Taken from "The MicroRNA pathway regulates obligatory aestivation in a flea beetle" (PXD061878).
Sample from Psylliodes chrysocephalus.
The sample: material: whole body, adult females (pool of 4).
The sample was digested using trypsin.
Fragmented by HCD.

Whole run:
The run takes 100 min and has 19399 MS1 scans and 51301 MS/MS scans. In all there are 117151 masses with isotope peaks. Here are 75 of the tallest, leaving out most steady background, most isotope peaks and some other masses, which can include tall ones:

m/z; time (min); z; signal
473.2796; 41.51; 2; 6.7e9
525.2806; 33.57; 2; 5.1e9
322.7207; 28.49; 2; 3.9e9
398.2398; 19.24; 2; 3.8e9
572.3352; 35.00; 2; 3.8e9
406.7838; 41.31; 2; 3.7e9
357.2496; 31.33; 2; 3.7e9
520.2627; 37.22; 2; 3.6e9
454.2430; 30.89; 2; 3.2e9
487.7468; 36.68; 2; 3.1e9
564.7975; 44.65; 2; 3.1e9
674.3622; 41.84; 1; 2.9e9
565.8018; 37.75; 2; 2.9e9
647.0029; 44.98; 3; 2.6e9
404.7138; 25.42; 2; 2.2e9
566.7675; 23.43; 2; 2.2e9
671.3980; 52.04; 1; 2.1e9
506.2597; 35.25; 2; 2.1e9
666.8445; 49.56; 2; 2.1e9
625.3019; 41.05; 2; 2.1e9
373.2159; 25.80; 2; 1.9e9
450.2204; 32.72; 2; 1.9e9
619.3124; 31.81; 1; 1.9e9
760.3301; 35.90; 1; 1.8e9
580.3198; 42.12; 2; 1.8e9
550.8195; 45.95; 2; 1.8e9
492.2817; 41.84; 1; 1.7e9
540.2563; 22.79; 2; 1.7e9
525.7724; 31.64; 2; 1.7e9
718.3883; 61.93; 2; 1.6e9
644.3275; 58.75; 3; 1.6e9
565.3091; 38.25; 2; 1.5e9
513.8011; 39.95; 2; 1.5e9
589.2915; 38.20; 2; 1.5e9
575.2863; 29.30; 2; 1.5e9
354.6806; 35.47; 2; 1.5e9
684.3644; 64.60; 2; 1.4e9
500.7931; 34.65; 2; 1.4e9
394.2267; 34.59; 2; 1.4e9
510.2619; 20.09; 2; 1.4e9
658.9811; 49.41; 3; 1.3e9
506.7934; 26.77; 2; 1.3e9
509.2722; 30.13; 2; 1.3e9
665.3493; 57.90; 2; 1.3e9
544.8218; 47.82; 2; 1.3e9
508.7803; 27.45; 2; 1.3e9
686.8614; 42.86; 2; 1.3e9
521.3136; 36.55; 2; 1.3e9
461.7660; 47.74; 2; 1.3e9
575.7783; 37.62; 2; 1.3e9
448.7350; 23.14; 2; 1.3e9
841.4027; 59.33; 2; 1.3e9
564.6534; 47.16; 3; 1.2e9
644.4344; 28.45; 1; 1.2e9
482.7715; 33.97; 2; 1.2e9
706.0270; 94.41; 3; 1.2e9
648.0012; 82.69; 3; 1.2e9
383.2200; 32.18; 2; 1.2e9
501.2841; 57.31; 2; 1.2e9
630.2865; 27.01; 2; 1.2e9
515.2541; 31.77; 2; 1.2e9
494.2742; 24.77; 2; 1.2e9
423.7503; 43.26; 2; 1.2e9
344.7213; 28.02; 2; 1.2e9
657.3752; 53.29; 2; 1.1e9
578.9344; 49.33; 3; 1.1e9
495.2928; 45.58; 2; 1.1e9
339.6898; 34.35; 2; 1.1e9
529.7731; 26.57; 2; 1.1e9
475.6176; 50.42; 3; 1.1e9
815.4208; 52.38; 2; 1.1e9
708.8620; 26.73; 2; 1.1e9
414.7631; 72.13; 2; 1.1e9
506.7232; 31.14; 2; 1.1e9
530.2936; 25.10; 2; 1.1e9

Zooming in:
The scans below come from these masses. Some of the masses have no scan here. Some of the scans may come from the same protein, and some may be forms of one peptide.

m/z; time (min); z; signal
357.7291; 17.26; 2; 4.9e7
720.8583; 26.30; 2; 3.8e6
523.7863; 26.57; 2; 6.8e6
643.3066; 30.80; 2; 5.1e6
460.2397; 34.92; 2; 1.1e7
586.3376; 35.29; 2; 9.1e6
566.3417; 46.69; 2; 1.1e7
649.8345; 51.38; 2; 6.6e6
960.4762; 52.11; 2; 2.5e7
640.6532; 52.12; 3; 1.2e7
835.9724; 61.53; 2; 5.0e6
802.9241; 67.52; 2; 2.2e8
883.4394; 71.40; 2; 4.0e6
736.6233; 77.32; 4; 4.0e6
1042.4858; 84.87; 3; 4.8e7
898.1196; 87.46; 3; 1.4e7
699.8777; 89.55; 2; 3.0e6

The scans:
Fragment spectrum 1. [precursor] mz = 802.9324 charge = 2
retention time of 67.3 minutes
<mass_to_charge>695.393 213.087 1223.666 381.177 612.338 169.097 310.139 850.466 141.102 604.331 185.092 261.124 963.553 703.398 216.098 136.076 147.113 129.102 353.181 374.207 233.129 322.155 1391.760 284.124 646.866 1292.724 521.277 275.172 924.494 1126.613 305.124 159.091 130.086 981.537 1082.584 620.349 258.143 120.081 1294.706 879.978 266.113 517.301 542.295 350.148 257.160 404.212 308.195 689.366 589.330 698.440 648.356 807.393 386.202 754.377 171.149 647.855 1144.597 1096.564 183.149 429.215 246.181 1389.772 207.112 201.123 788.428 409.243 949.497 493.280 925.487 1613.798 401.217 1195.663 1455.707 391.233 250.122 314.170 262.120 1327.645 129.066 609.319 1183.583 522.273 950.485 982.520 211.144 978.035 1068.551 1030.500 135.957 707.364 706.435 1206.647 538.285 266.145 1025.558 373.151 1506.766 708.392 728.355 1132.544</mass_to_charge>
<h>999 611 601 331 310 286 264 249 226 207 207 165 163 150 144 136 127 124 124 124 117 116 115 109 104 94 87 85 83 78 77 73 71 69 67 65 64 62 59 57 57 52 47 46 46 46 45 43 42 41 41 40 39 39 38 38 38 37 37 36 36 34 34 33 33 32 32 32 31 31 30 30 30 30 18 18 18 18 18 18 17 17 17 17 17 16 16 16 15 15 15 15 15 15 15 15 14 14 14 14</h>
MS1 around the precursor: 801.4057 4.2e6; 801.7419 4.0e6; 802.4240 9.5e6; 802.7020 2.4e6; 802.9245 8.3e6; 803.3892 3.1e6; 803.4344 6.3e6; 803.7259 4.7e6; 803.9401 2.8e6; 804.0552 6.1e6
Peak assignments: 147.113: y1, 246.181: y2, 409.243: y3, 538.285: y4, 609.319: y5, 708.392: y6, 1025.558: y9, 1082.584: y10, 1195.663: y11, 1292.724: y12, 646.866: y12^2+, 1389.772: y13, 695.393: y13^2+, 216.098: b2, 129.102: y1-H2O, 130.086: y1-NH3, 391.233: y3-H2O, 589.330: y11-H2O^2+, 308.195: internal-PPL, 120.081: imm F, 136.076: imm Y
Hits:
1. TNPPLGGLFVAEYVK	highly likely, 90%

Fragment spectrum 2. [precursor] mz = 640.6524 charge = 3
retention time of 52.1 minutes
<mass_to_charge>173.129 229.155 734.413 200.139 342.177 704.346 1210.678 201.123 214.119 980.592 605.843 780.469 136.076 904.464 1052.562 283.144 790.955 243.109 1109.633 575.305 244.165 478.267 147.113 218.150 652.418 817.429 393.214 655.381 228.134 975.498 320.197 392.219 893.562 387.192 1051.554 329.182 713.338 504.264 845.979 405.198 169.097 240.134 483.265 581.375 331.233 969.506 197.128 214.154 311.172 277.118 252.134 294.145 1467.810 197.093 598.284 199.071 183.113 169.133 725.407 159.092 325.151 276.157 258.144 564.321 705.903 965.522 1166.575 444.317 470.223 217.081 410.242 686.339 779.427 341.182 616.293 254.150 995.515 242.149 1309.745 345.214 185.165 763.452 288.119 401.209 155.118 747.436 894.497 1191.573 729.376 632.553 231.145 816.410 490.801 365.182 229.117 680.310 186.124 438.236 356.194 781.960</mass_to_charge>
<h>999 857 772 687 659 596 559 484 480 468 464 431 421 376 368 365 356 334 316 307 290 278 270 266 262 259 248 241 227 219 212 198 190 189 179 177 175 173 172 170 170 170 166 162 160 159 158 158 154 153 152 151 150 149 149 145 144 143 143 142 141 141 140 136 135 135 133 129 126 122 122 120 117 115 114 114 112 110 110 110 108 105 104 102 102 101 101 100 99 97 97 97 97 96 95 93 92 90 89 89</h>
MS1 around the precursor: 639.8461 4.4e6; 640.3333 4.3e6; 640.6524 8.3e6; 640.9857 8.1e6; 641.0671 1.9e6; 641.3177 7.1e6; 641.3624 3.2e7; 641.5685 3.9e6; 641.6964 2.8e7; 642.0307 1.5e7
Peak assignments: 147.113: y1, 276.157: y2, 405.198: y3, 504.264: y4, 575.305: y5, 704.346: y6, 817.429: y7, 904.464: y8, 975.498: y9, 1191.573: y11, 201.123: b2, 329.182: b3, 616.293: b6, 729.376: b7, 816.410: b8, 258.144: y2-H2O, 387.192: y3-H2O, 686.339: y6-H2O, 183.113: b2-H2O, 311.172: b3-H2O, 598.284: b6-H2O, 173.129: a2, 288.119: internal-ATD
Hits:
1. SIQATDLSEASIEAVEEK	almost certain, 99%

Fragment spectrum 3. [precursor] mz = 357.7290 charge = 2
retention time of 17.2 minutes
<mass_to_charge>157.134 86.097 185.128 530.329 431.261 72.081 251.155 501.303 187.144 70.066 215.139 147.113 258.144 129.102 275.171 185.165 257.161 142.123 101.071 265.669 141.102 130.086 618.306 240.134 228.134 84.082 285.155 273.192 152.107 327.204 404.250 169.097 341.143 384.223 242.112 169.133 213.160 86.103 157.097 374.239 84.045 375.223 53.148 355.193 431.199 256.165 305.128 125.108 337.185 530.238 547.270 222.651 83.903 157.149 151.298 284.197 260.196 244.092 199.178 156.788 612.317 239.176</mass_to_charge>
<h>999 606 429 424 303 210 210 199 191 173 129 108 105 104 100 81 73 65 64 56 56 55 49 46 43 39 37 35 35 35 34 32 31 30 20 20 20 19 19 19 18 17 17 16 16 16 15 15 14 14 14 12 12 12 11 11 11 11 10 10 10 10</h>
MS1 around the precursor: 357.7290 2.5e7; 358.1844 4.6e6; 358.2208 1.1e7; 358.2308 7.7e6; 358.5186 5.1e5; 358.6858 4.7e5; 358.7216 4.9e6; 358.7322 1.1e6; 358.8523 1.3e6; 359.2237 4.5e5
Peak assignments: 147.113: y1, 275.171: y2, 374.239: y3, 431.261: y4, 530.329: y5, 265.669: y5^2+, 185.128: b2, 284.197: b3, 129.102: y1-H2O, 130.086: y1-NH3, 257.161: y2-H2O, 258.144: y2-NH3, 157.134: a2, 157.097: internal-VG, 185.165: internal-LV-CO, 213.160: internal-LV, 228.134: internal-VQ, 256.165: internal-VGV, 285.155: internal-GVQ, 384.223: internal-VGVQ, 72.081: imm V, 84.045: imm Q-NH3, 84.082: imm K-NH3, 86.097: imm L/I, 101.071: imm Q
Hits:
1. ALVGVQK	more likely than not, 75%

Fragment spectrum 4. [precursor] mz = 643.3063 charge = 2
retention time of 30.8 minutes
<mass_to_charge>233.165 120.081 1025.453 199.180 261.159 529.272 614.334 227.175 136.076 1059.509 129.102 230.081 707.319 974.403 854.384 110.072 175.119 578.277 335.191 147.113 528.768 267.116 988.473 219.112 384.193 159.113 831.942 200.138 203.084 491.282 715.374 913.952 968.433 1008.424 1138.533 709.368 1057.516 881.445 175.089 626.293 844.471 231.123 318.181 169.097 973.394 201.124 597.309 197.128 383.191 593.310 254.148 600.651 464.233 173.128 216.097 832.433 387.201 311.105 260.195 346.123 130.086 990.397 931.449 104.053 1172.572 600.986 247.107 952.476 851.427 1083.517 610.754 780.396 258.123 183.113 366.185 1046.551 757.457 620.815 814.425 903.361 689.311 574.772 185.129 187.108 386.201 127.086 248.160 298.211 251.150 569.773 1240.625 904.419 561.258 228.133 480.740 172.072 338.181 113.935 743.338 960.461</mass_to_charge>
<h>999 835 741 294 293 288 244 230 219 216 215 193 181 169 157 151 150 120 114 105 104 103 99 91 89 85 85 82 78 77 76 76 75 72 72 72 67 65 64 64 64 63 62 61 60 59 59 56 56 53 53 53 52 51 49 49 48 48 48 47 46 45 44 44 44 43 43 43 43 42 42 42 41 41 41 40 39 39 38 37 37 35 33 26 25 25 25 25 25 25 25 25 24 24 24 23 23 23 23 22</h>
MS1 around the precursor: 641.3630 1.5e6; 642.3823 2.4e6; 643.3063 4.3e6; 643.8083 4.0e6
Peak assignments: 147.113: y1, 248.160: y2, 335.191: y3, 464.233: y4, 578.277: y5, 707.319: y6, 854.384: y7, 968.433: y8, 1025.453: y9, 1138.533: y10, 569.773: y10^2+, 261.159: b2, 318.181: b3, 129.102: y1-H2O, 130.086: y1-NH3, 561.258: y5-NH3, 689.311: y6-H2O, 1008.424: y9-NH3, 233.165: a2, 172.072: internal-GN, 120.081: imm F
Hits:
1. FLGNFENESTK	almost certain, 99%

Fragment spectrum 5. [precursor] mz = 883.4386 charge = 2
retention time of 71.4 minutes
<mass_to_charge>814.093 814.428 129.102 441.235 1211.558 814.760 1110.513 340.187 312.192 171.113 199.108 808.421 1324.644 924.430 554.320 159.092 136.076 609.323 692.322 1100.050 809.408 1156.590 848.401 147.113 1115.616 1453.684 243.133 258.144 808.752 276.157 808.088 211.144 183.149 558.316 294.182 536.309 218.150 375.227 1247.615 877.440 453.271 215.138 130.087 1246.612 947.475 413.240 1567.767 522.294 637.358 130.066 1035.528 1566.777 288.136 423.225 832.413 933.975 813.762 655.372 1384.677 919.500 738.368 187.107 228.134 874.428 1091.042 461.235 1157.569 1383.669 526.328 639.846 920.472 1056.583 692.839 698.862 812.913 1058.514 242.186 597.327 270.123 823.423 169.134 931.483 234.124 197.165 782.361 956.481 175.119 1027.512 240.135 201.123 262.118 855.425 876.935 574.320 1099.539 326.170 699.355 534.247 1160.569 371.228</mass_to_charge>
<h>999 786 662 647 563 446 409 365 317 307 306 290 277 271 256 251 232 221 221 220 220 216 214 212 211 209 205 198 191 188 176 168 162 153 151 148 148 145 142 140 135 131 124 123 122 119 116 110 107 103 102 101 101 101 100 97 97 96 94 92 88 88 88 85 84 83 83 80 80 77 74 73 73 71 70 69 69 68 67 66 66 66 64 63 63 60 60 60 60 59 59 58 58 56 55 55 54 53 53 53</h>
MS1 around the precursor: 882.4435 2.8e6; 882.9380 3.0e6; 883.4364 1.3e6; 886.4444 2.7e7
Peak assignments: 147.113: y1, 276.157: y2, 375.227: y3, 522.294: y4, 609.323: y5, 738.368: y6, 809.408: y7, 924.430: y8, 1110.513: y9, 1211.558: y10, 1324.644: y11, 1453.684: y12, 1566.777: y13, 832.413: y14^2+, 199.108: b2, 312.192: b3, 441.235: b4, 554.320: b5, 655.372: b6, 956.481: b8, 1027.512: b9, 129.102: y1-H2O, 130.087: y1-NH3, 258.144: y2-H2O, 294.182: b3-H2O, 423.225: b4-H2O, 536.309: b5-H2O, 637.358: b6-H2O, 823.423: b7-H2O, 171.113: a2, 413.240: a4, 526.328: a5, 874.428: precursor-NH3^2+, 340.187: internal-PLE, 453.271: internal-PLEL, 159.092: imm W
Hits:
1. TPLELTWDAESFVEK picked at isotope +1	almost certain, 99%

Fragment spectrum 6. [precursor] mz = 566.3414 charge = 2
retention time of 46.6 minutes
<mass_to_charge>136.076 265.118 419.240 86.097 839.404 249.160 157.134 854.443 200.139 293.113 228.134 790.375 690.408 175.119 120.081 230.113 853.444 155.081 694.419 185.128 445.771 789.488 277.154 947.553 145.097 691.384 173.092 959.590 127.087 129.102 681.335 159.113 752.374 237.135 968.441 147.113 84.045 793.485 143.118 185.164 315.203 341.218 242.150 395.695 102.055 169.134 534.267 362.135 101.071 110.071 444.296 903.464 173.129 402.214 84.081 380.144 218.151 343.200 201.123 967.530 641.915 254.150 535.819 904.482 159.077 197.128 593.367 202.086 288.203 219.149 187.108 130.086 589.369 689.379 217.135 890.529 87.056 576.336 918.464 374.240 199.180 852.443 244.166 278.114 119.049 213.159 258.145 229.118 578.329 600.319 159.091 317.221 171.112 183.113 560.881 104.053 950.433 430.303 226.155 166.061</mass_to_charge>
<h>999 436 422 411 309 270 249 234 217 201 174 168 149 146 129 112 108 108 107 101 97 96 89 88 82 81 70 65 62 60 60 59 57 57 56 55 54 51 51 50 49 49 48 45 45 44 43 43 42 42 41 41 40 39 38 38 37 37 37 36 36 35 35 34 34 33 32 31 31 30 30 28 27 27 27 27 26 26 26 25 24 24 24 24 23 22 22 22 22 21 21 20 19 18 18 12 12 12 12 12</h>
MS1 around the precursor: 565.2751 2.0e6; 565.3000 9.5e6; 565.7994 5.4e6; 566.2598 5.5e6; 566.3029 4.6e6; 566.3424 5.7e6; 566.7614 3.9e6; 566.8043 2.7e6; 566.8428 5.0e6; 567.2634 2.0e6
Peak assignments: 147.113: y1, 218.151: y2, 317.221: y3, 430.303: y4, 593.367: y5, 694.419: y6, 793.485: y7, 890.529: y8, 445.771: y8^2+, 947.553: y9, 185.128: b2, 242.150: b3, 129.102: y1-H2O, 130.086: y1-NH3, 200.139: y2-H2O, 201.123: y2-NH3, 576.336: y5-NH3, 157.134: a2, 254.150: internal-GPV, 84.081: imm K-NH3, 86.097: imm L/I, 136.076: imm Y
Hits:
1. ALGPVTYLVAK	almost certain, 99%
Probable second peptide in the scan: YESAFDPFR (2+, m/z 566.26): 175.119: y1, 293.113: b2, 380.144: b3, 419.240: y3, 534.267: y4, 681.335: y5, 752.374: y6, 839.404: y7

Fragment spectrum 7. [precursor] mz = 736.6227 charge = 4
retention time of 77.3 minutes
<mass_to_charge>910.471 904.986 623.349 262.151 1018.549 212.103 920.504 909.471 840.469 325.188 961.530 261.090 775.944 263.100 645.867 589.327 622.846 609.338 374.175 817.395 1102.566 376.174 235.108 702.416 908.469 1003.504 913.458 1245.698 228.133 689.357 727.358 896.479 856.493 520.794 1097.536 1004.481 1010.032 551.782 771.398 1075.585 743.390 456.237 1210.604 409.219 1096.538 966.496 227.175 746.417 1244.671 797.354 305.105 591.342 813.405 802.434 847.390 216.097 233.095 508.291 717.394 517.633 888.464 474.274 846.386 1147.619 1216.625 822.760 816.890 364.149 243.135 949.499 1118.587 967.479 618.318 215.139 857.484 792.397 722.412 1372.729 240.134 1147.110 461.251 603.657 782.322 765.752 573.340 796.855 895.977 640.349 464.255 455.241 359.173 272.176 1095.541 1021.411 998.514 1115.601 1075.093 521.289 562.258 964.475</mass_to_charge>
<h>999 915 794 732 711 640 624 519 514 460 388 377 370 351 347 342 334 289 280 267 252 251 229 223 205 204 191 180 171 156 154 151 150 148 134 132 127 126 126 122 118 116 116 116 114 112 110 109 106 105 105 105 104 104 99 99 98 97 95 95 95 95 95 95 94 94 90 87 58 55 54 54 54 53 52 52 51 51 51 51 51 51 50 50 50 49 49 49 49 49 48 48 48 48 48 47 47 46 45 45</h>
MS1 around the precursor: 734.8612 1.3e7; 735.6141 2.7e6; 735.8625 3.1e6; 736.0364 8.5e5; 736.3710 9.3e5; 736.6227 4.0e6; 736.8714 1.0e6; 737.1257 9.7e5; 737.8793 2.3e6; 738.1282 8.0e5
Peak assignments: 262.151: y2, 771.398: y7, 464.255: y8^2+, 520.794: y9^2+, 589.327: y10^2+, 645.867: y11^2+, 702.416: y12^2+, 775.944: y13^2+, 517.633: y13^3+, 840.469: y14^2+, 904.986: y15^2+, 603.657: y15^3+, 961.530: y16^2+, 1018.549: y17^2+, 1075.093: y18^2+, 1118.587: y19^2+, 1147.110: y20^2+, 263.100: b2, 364.149: b3, 1021.411: b10, 359.173: y3-H2O, 910.471: y8-NH3, 455.241: y8-H2O^2+, 895.977: y15-H2O^2+, 896.479: y15-NH3^2+, 1010.032: y17-NH3^2+, 235.108: a2, 215.139: internal-IE-CO, 216.097: internal-TN, 227.175: internal-LI, 228.133: internal-IN, 243.135: internal-IE, 1147.619: y20^2+ M+1
Hits:
1. FDTNGDGSINIEEFLIHIRPPLSDSR picked at isotope +1	highly likely, 95%

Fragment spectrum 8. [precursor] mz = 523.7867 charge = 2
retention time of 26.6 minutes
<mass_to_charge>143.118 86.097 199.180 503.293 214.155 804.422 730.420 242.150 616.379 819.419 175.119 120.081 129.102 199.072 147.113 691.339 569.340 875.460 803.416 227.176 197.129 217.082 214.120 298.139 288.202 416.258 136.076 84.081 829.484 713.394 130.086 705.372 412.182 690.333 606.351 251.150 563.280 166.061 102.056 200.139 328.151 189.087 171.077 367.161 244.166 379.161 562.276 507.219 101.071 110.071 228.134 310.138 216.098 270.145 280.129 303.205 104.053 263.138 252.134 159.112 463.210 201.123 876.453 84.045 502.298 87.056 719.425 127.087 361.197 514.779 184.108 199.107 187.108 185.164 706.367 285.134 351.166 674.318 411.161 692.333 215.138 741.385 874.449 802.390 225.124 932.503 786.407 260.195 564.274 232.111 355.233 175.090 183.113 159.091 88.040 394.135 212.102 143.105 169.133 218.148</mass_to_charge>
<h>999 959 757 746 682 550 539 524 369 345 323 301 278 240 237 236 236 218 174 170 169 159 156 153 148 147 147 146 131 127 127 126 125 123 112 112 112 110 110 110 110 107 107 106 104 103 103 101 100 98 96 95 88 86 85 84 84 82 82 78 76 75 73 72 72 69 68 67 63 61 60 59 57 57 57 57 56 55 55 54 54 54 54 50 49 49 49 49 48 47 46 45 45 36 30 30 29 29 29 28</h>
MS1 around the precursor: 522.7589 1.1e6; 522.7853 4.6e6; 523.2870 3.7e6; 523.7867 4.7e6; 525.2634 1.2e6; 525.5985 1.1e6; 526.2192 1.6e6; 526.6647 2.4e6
Peak assignments: 175.119: y1, 288.202: y2, 416.258: y3, 503.293: y4, 616.379: y5, 730.420: y6, 829.484: y7, 217.082: b2, 713.394: y6-NH3, 199.072: b2-H2O, 298.139: b3-H2O, 412.182: b4-H2O, 102.056: a1, 189.087: a2, 84.045: imm E-H2O, 86.097: imm L/I, 87.056: imm N, 101.071: imm Q
Hits:
1. ESVNLSQIR picked at isotope +1	almost certain, 99%

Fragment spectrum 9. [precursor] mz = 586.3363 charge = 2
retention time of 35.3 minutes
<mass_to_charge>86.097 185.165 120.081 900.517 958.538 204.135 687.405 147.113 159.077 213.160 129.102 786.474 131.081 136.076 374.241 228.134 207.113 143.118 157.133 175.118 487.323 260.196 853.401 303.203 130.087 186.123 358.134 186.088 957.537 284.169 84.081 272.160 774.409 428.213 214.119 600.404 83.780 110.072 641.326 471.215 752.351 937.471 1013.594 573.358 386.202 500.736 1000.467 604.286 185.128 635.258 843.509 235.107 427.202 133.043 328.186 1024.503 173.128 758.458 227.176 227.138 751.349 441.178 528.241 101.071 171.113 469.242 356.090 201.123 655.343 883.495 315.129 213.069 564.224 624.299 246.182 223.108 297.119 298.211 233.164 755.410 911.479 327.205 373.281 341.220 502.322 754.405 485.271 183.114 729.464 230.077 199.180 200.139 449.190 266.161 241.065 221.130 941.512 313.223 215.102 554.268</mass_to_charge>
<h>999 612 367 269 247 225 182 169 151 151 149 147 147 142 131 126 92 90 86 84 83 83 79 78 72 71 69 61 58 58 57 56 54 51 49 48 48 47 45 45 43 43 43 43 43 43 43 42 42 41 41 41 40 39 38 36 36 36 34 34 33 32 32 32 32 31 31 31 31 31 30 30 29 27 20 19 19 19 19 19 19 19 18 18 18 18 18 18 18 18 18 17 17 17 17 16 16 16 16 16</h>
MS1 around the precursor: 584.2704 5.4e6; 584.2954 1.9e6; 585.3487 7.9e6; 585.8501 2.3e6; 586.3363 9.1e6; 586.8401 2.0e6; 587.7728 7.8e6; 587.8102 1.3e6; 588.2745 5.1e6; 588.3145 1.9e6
Peak assignments: 147.113: y1, 260.196: y2, 373.281: y3, 502.322: y4, 573.358: y5, 687.405: y6, 786.474: y7, 900.517: y8, 1013.594: y9, 159.077: b2, 272.160: b3, 386.202: b4, 485.271: b5, 129.102: y1-H2O, 130.087: y1-NH3, 883.495: y8-NH3, 131.081: a2, 297.119: internal-NAE-H2O, 315.129: internal-NAE, 327.205: internal-INV, 428.213: internal-NAEI, 84.081: imm K-NH3, 86.097: imm L/I
Hits:
1. SAINVNAEIIK	almost certain, 99%
Probable second peptide in the scan: LVDNQIIAVGK (2+, m/z 585.35): 204.135: y2, 213.160: b2, 303.203: y3, 328.186: b3, 374.241: y4, 487.323: y5, 600.404: y6, 957.537: y9

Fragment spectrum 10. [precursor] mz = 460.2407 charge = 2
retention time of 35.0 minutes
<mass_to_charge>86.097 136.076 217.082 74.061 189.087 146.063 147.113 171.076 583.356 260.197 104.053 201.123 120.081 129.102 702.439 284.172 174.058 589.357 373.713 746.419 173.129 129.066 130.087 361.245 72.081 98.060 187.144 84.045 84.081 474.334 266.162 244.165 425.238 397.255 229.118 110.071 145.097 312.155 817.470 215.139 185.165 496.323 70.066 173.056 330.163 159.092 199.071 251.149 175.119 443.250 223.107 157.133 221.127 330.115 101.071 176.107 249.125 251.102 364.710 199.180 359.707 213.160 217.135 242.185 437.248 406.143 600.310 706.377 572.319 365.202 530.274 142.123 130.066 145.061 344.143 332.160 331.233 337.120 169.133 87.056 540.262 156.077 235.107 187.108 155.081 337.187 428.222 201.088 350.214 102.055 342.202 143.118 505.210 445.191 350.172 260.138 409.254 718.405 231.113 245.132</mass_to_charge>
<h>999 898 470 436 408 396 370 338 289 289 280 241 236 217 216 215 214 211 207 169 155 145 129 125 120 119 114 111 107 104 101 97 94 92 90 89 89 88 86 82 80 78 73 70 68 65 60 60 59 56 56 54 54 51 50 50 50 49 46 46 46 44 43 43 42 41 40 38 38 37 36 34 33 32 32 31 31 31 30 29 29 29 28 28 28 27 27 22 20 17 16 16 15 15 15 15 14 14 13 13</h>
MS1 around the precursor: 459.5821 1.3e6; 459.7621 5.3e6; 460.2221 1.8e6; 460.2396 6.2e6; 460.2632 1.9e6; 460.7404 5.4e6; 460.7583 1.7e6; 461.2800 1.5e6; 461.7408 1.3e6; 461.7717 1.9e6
Peak assignments: 147.113: y1, 284.172: y2, 397.255: y3, 496.323: y4, 583.356: y5, 746.419: y6, 373.713: y6^2+, 174.058: b1, 337.120: b2, 129.102: y1-H2O, 130.087: y1-NH3, 266.162: y2-H2O, 364.710: y6-H2O^2+, 365.202: y6-NH3^2+, 406.143: b3-H2O, 505.210: b4-H2O, 146.063: a1, 185.165: internal-VL-CO, 187.108: internal-SV, 213.160: internal-VL, 223.107: internal-YS-CO, 251.102: internal-YS, 251.149: internal-LH, 332.160: internal-YSV-H2O, 350.172: internal-YSV, 437.248: internal-SVLH, 72.081: imm V, 84.081: imm K-NH3, 86.097: imm L/I, 104.053: imm M, 110.071: imm H, 136.076: imm Y
Hits:
1. [+42.0106]-MYSVLHK	almost certain, 99%
Probable second peptide in the scan: TDIDLTIK (2+, m/z 459.76): 217.082: b2, 260.197: y2, 330.163: b3, 361.245: y3, 445.191: b4, 589.357: y5, 702.439: y6, 817.470: y7

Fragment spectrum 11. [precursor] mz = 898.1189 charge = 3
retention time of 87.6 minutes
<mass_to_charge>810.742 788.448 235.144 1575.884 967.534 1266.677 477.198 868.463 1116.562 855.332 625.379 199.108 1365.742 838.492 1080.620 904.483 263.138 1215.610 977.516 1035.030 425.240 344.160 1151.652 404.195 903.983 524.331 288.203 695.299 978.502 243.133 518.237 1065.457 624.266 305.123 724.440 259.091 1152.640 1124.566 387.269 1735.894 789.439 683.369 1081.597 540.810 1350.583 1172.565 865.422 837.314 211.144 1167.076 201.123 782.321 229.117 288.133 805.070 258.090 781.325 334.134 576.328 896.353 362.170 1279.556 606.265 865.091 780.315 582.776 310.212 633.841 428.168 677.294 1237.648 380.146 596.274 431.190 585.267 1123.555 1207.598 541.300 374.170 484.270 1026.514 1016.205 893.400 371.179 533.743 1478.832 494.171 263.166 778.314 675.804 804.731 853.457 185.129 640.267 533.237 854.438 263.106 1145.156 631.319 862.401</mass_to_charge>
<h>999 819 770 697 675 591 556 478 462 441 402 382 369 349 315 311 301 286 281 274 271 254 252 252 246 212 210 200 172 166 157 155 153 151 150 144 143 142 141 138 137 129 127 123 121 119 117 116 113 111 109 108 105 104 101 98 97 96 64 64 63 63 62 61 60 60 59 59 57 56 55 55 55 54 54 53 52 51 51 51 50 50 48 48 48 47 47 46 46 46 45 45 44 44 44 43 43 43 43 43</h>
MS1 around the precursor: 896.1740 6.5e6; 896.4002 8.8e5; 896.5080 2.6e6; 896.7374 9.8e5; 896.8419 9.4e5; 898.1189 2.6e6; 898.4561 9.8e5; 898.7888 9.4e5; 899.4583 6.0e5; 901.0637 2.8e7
Peak assignments: 288.203: y2, 387.269: y3, 524.331: y4, 625.379: y5, 724.440: y6, 838.492: y7, 967.534: y8, 484.270: y8^2+, 1080.620: y9, 540.810: y9^2+, 1151.652: y10, 576.328: y10^2+, 1266.677: y11, 633.841: y11^2+, 1365.742: y12, 683.369: y12^2+, 1478.832: y13, 1575.884: y14, 788.448: y14^2+, 1735.894: y15, 868.463: y15^2+, 903.983: y16^2+, 977.516: y17^2+, 1035.030: y18^2+, 1116.562: y19^2+, 1167.076: y20^2+, 1215.610: y21^2+, 810.742: y21^3+, 865.091: y22^3+, 263.138: b2, 1026.514: y18-NH3^2+, 235.144: a2, 185.129: internal-AI, 199.108: internal-PT, 201.123: internal-VT, 211.144: internal-PI, 243.133: internal-IE, 258.090: internal-C[+57.0215]P, 310.212: internal-PIV, 344.160: internal-YPT-H2O, 362.170: internal-YPT, 380.146: internal-TYD, 425.240: internal-PIVD, 477.198: internal-PTYD, 494.171: internal-DFAC[+57.0215], 624.266: internal-PTYDF, 695.299: internal-PTYDFA, 865.422: y22^3+ M+1, 904.483: y16^2+ M+1
Hits:
1. VYPTYDFAC[+57.0215]PIVDAIENVTHVLR	almost certain, 99%

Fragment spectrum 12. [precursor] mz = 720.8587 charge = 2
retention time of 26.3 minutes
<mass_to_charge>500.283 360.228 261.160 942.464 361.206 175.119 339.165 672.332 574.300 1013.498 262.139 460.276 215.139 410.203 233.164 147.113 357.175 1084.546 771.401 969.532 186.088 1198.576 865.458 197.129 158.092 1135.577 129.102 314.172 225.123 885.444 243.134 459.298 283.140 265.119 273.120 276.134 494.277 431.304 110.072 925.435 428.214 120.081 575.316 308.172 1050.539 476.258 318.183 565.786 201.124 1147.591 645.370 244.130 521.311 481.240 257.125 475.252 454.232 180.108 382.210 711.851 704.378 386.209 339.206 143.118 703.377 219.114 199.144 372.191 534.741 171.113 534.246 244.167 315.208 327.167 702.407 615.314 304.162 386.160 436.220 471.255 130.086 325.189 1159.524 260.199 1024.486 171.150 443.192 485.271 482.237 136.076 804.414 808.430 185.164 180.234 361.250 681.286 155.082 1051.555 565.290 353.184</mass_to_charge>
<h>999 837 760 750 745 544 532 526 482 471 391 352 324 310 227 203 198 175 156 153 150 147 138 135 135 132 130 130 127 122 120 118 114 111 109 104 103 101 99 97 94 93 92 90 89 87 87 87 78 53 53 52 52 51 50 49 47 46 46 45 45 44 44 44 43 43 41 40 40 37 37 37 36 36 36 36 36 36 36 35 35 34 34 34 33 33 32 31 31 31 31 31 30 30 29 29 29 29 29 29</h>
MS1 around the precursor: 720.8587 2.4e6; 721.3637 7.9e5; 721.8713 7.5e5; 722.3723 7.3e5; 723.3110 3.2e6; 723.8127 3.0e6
Peak assignments: 175.119: y1, 304.162: y2, 500.283: y4, 615.314: y5, 672.332: y6, 771.401: y7, 885.444: y8, 942.464: y9, 1013.498: y10, 1084.546: y11, 1198.576: y12, 243.134: b2, 357.175: b3, 428.214: b4, 158.092: y1-NH3, 925.435: y9-NH3, 225.123: b2-H2O, 339.165: b3-H2O, 410.203: b4-H2O, 481.240: b5-H2O, 215.139: a2, 711.851: precursor-H2O^2+, 186.088: internal-NA, 197.129: internal-PV, 257.125: internal-NAA
Hits:
1. ELNAAGNVGDPVER	almost certain, 99%

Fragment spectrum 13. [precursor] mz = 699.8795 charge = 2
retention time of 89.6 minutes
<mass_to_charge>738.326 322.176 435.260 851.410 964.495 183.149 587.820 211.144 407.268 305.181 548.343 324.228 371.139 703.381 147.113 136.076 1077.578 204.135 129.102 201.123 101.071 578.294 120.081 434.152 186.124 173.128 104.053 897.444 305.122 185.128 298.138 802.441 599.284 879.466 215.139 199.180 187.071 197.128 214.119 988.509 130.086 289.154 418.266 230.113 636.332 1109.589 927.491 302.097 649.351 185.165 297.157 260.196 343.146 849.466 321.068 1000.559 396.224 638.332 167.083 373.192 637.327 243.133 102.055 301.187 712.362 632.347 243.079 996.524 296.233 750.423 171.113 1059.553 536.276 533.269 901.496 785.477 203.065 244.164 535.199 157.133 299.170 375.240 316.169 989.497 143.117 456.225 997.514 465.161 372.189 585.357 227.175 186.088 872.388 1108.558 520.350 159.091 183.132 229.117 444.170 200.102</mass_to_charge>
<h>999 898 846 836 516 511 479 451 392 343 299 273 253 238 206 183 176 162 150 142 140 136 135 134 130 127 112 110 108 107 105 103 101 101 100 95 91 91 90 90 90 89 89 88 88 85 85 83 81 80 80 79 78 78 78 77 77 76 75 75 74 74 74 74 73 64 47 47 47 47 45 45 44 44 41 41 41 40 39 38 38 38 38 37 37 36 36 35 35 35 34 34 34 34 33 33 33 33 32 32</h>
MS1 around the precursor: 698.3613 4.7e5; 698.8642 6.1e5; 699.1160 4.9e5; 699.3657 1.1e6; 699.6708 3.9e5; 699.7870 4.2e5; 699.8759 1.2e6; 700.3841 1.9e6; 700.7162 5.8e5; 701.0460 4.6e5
Peak assignments: 147.113: y1, 204.135: y2, 305.181: y3, 418.266: y4, 578.294: y5, 738.326: y6, 851.410: y7, 964.495: y8, 1077.578: y9, 587.820: y10^2+, 322.176: b3, 435.260: b4, 548.343: b5, 129.102: y1-H2O, 130.086: y1-NH3, 186.124: y2-H2O, 197.128: a2, 407.268: a4, 520.350: a5, 183.149: internal-LP-CO, 199.180: internal-LL-CO, 211.144: internal-LP, 215.139: internal-IT, 227.175: internal-LL, 321.068: internal-C[+57.0215]C[+57.0215], 324.228: internal-LPL, 434.152: internal-IC[+57.0215]C[+57.0215], 535.199: internal-C[+57.0215]C[+57.0215]IT, 101.071: imm Q
Hits:
1. [-17.0265]-QLPLLIC[+57.0215]C[+57.0215]ITGK	almost certain, 99%

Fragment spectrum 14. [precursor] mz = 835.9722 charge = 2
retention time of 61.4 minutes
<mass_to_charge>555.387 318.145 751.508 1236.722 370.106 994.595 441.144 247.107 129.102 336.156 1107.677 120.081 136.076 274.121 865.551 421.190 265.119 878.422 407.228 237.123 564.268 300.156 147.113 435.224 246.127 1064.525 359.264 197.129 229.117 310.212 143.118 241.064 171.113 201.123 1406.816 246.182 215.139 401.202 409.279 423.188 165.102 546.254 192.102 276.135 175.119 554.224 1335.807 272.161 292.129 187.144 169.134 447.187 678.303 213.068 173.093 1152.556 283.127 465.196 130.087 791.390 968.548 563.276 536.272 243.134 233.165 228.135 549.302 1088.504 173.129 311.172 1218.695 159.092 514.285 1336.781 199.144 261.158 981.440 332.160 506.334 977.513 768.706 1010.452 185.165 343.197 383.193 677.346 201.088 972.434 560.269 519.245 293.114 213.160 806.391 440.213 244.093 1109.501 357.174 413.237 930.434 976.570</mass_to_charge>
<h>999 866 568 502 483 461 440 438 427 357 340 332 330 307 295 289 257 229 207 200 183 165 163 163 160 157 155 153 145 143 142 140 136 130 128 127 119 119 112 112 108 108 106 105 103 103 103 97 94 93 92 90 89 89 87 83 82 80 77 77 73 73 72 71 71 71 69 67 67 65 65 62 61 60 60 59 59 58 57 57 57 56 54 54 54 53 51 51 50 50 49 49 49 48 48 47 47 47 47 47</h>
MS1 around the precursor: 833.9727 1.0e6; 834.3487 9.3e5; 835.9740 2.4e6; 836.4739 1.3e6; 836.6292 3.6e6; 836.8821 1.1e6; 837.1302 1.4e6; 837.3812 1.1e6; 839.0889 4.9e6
Peak assignments: 147.113: y1, 246.182: y2, 359.264: y3, 555.387: y5, 751.508: y7, 865.551: y8, 994.595: y9, 1107.677: y10, 1236.722: y11, 1406.816: y13, 265.119: b2, 336.156: b3, 435.224: b4, 564.268: b5, 677.346: b6, 806.391: b7, 129.102: y1-H2O, 130.087: y1-NH3, 247.107: b2-H2O, 318.145: b3-H2O, 546.254: b5-H2O, 237.123: a2, 407.228: a4, 536.272: a5, 143.118: internal-AV-CO, 169.134: internal-PV-CO, 171.113: internal-AV, 173.093: internal-TA, 185.165: internal-VL-CO, 197.129: internal-PV, 201.123: internal-VE-CO, 213.160: internal-VL, 215.139: internal-EI-CO, 229.117: internal-VE, 243.134: internal-EI, 244.093: internal-EN, 272.161: internal-TAV, 300.156: internal-AVE, 310.212: internal-PVL, 311.172: internal-NPV, 357.174: internal-IEN, 401.202: internal-TAVE, 409.279: internal-VPVL, 413.237: internal-AVEI, 440.213: internal-ENPV, 506.334: internal-PVPVL, 136.076: imm Y
Hits:
1. YTAVEIENPVPVLVK	almost certain, 99%

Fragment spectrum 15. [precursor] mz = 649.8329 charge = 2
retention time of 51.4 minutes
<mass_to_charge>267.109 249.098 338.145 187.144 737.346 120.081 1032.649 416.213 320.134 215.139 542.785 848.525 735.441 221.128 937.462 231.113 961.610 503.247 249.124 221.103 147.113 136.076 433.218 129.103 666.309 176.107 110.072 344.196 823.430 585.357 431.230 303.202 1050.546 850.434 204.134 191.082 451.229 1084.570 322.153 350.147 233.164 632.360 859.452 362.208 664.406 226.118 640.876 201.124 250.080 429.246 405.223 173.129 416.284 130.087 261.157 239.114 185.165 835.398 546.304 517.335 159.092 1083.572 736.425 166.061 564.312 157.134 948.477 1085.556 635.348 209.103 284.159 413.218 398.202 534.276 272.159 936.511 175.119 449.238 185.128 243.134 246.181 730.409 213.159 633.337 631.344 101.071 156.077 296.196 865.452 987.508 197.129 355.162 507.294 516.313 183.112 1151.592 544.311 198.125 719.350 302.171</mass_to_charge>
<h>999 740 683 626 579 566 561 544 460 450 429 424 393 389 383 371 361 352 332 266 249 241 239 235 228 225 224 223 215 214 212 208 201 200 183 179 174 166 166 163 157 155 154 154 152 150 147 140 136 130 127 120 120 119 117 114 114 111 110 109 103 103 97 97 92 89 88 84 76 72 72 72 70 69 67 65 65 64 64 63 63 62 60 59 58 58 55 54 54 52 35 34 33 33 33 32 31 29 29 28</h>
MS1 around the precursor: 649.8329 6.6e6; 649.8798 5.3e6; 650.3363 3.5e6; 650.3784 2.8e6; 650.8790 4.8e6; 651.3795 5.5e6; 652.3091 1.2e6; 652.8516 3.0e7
Peak assignments: 147.113: y1, 204.134: y2, 416.213: y4, 503.247: y5, 666.309: y6, 737.346: y7, 850.434: y8, 937.462: y9, 1050.546: y10, 1151.592: y11, 249.124: b2, 362.208: b3, 449.238: b4, 129.103: y1-H2O, 130.087: y1-NH3, 398.202: y4-H2O, 231.113: b2-H2O, 344.196: b3-H2O, 431.230: b4-H2O, 544.311: b5-H2O, 865.452: b8-H2O, 221.128: a2, 272.159: internal-SIA, 284.159: internal-TLS-H2O, 302.171: internal-TLS, 120.081: imm F, 136.076: imm Y
Hits:
1. FTLSIAYSPDGK	almost certain, 99%

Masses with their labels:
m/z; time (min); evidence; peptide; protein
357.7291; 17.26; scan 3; ALVGVQK (uncertain); ADF-H domain-containing protein (A0A9P0CVM0), if the peptide is right
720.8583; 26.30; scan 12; ELNAAGNVGDPVER; EF-hand domain-containing protein (A0A9P0D7L9)
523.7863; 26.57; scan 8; ESVNLSQIR picked at isotope +1; Coatomer subunit delta (A0A9P0CGY0)
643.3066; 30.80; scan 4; FLGNFENESTK; EF-hand domain-containing protein (A0A9P0D7L9)
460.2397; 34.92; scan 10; [+42.0106]-MYSVLHK; WD repeat-containing protein 61 (A0A9P0DDE3)
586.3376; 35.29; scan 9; SAINVNAEIIK; Bifunctional glutamate/proline--tRNA ligase (A0A9P0GDY6)
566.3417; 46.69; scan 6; ALGPVTYLVAK; Bifunctional glutamate/proline--tRNA ligase (A0A9P0GDY6)
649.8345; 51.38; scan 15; FTLSIAYSPDGK; WD repeat-containing protein 61 (A0A9P0DDE3)
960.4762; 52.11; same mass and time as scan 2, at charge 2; SIQATDLSEASIEAVEEK; ADF-H domain-containing protein (A0A9P0CVM0)
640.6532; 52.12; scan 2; SIQATDLSEASIEAVEEK; ADF-H domain-containing protein (A0A9P0CVM0)
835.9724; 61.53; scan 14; YTAVEIENPVPVLVK; Bifunctional glutamate/proline--tRNA ligase (A0A9P0GDY6)
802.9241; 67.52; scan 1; TNPPLGGLFVAEYVK; Bifunctional glutamate/proline--tRNA ligase (A0A9P0GDY6)
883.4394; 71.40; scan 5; TPLELTWDAESFVEK picked at isotope +1; Bifunctional glutamate/proline--tRNA ligase (A0A9P0GDY6)
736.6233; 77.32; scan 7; FDTNGDGSINIEEFLIHIRPPLSDSR picked at isotope +1; EF-hand domain-containing protein (A0A9P0D7L9)
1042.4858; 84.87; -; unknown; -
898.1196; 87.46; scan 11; VYPTYDFAC[+57.0215]PIVDAIENVTHVLR; Bifunctional glutamate/proline--tRNA ligase (A0A9P0GDY6)
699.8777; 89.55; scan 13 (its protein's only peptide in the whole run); [-17.0265]-QLPLLIC[+57.0215]C[+57.0215]ITGK; Beta-1,4-mannosyltransferase (A0A9P0G288) (rests on one peptide)

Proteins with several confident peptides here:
- Scans 1, 5, 6, 9, 11 and 14: 6 peptides of Bifunctional glutamate/proline--tRNA ligase (PSYICH_LOCUS12295, A0A9P0GDY6). These scans cover residues 8-22, 27-41, 100-110, 380-402, 514-528 and 742-752 of its 1637 residues.
- Scans 4, 7 and 12: 3 peptides of EF-hand domain-containing protein (PSYICH_LOCUS15239, A0A9P0D7L9). These scans cover residues 26-39, 98-123 and 173-183 of its 219 residues.
- Scans 10 and 15: 2 peptides of WD repeat-containing protein 61 (PSYICH_LOCUS14868, A0A9P0DDE3). These scans cover residues 1-7 and 171-182 of its 326 residues.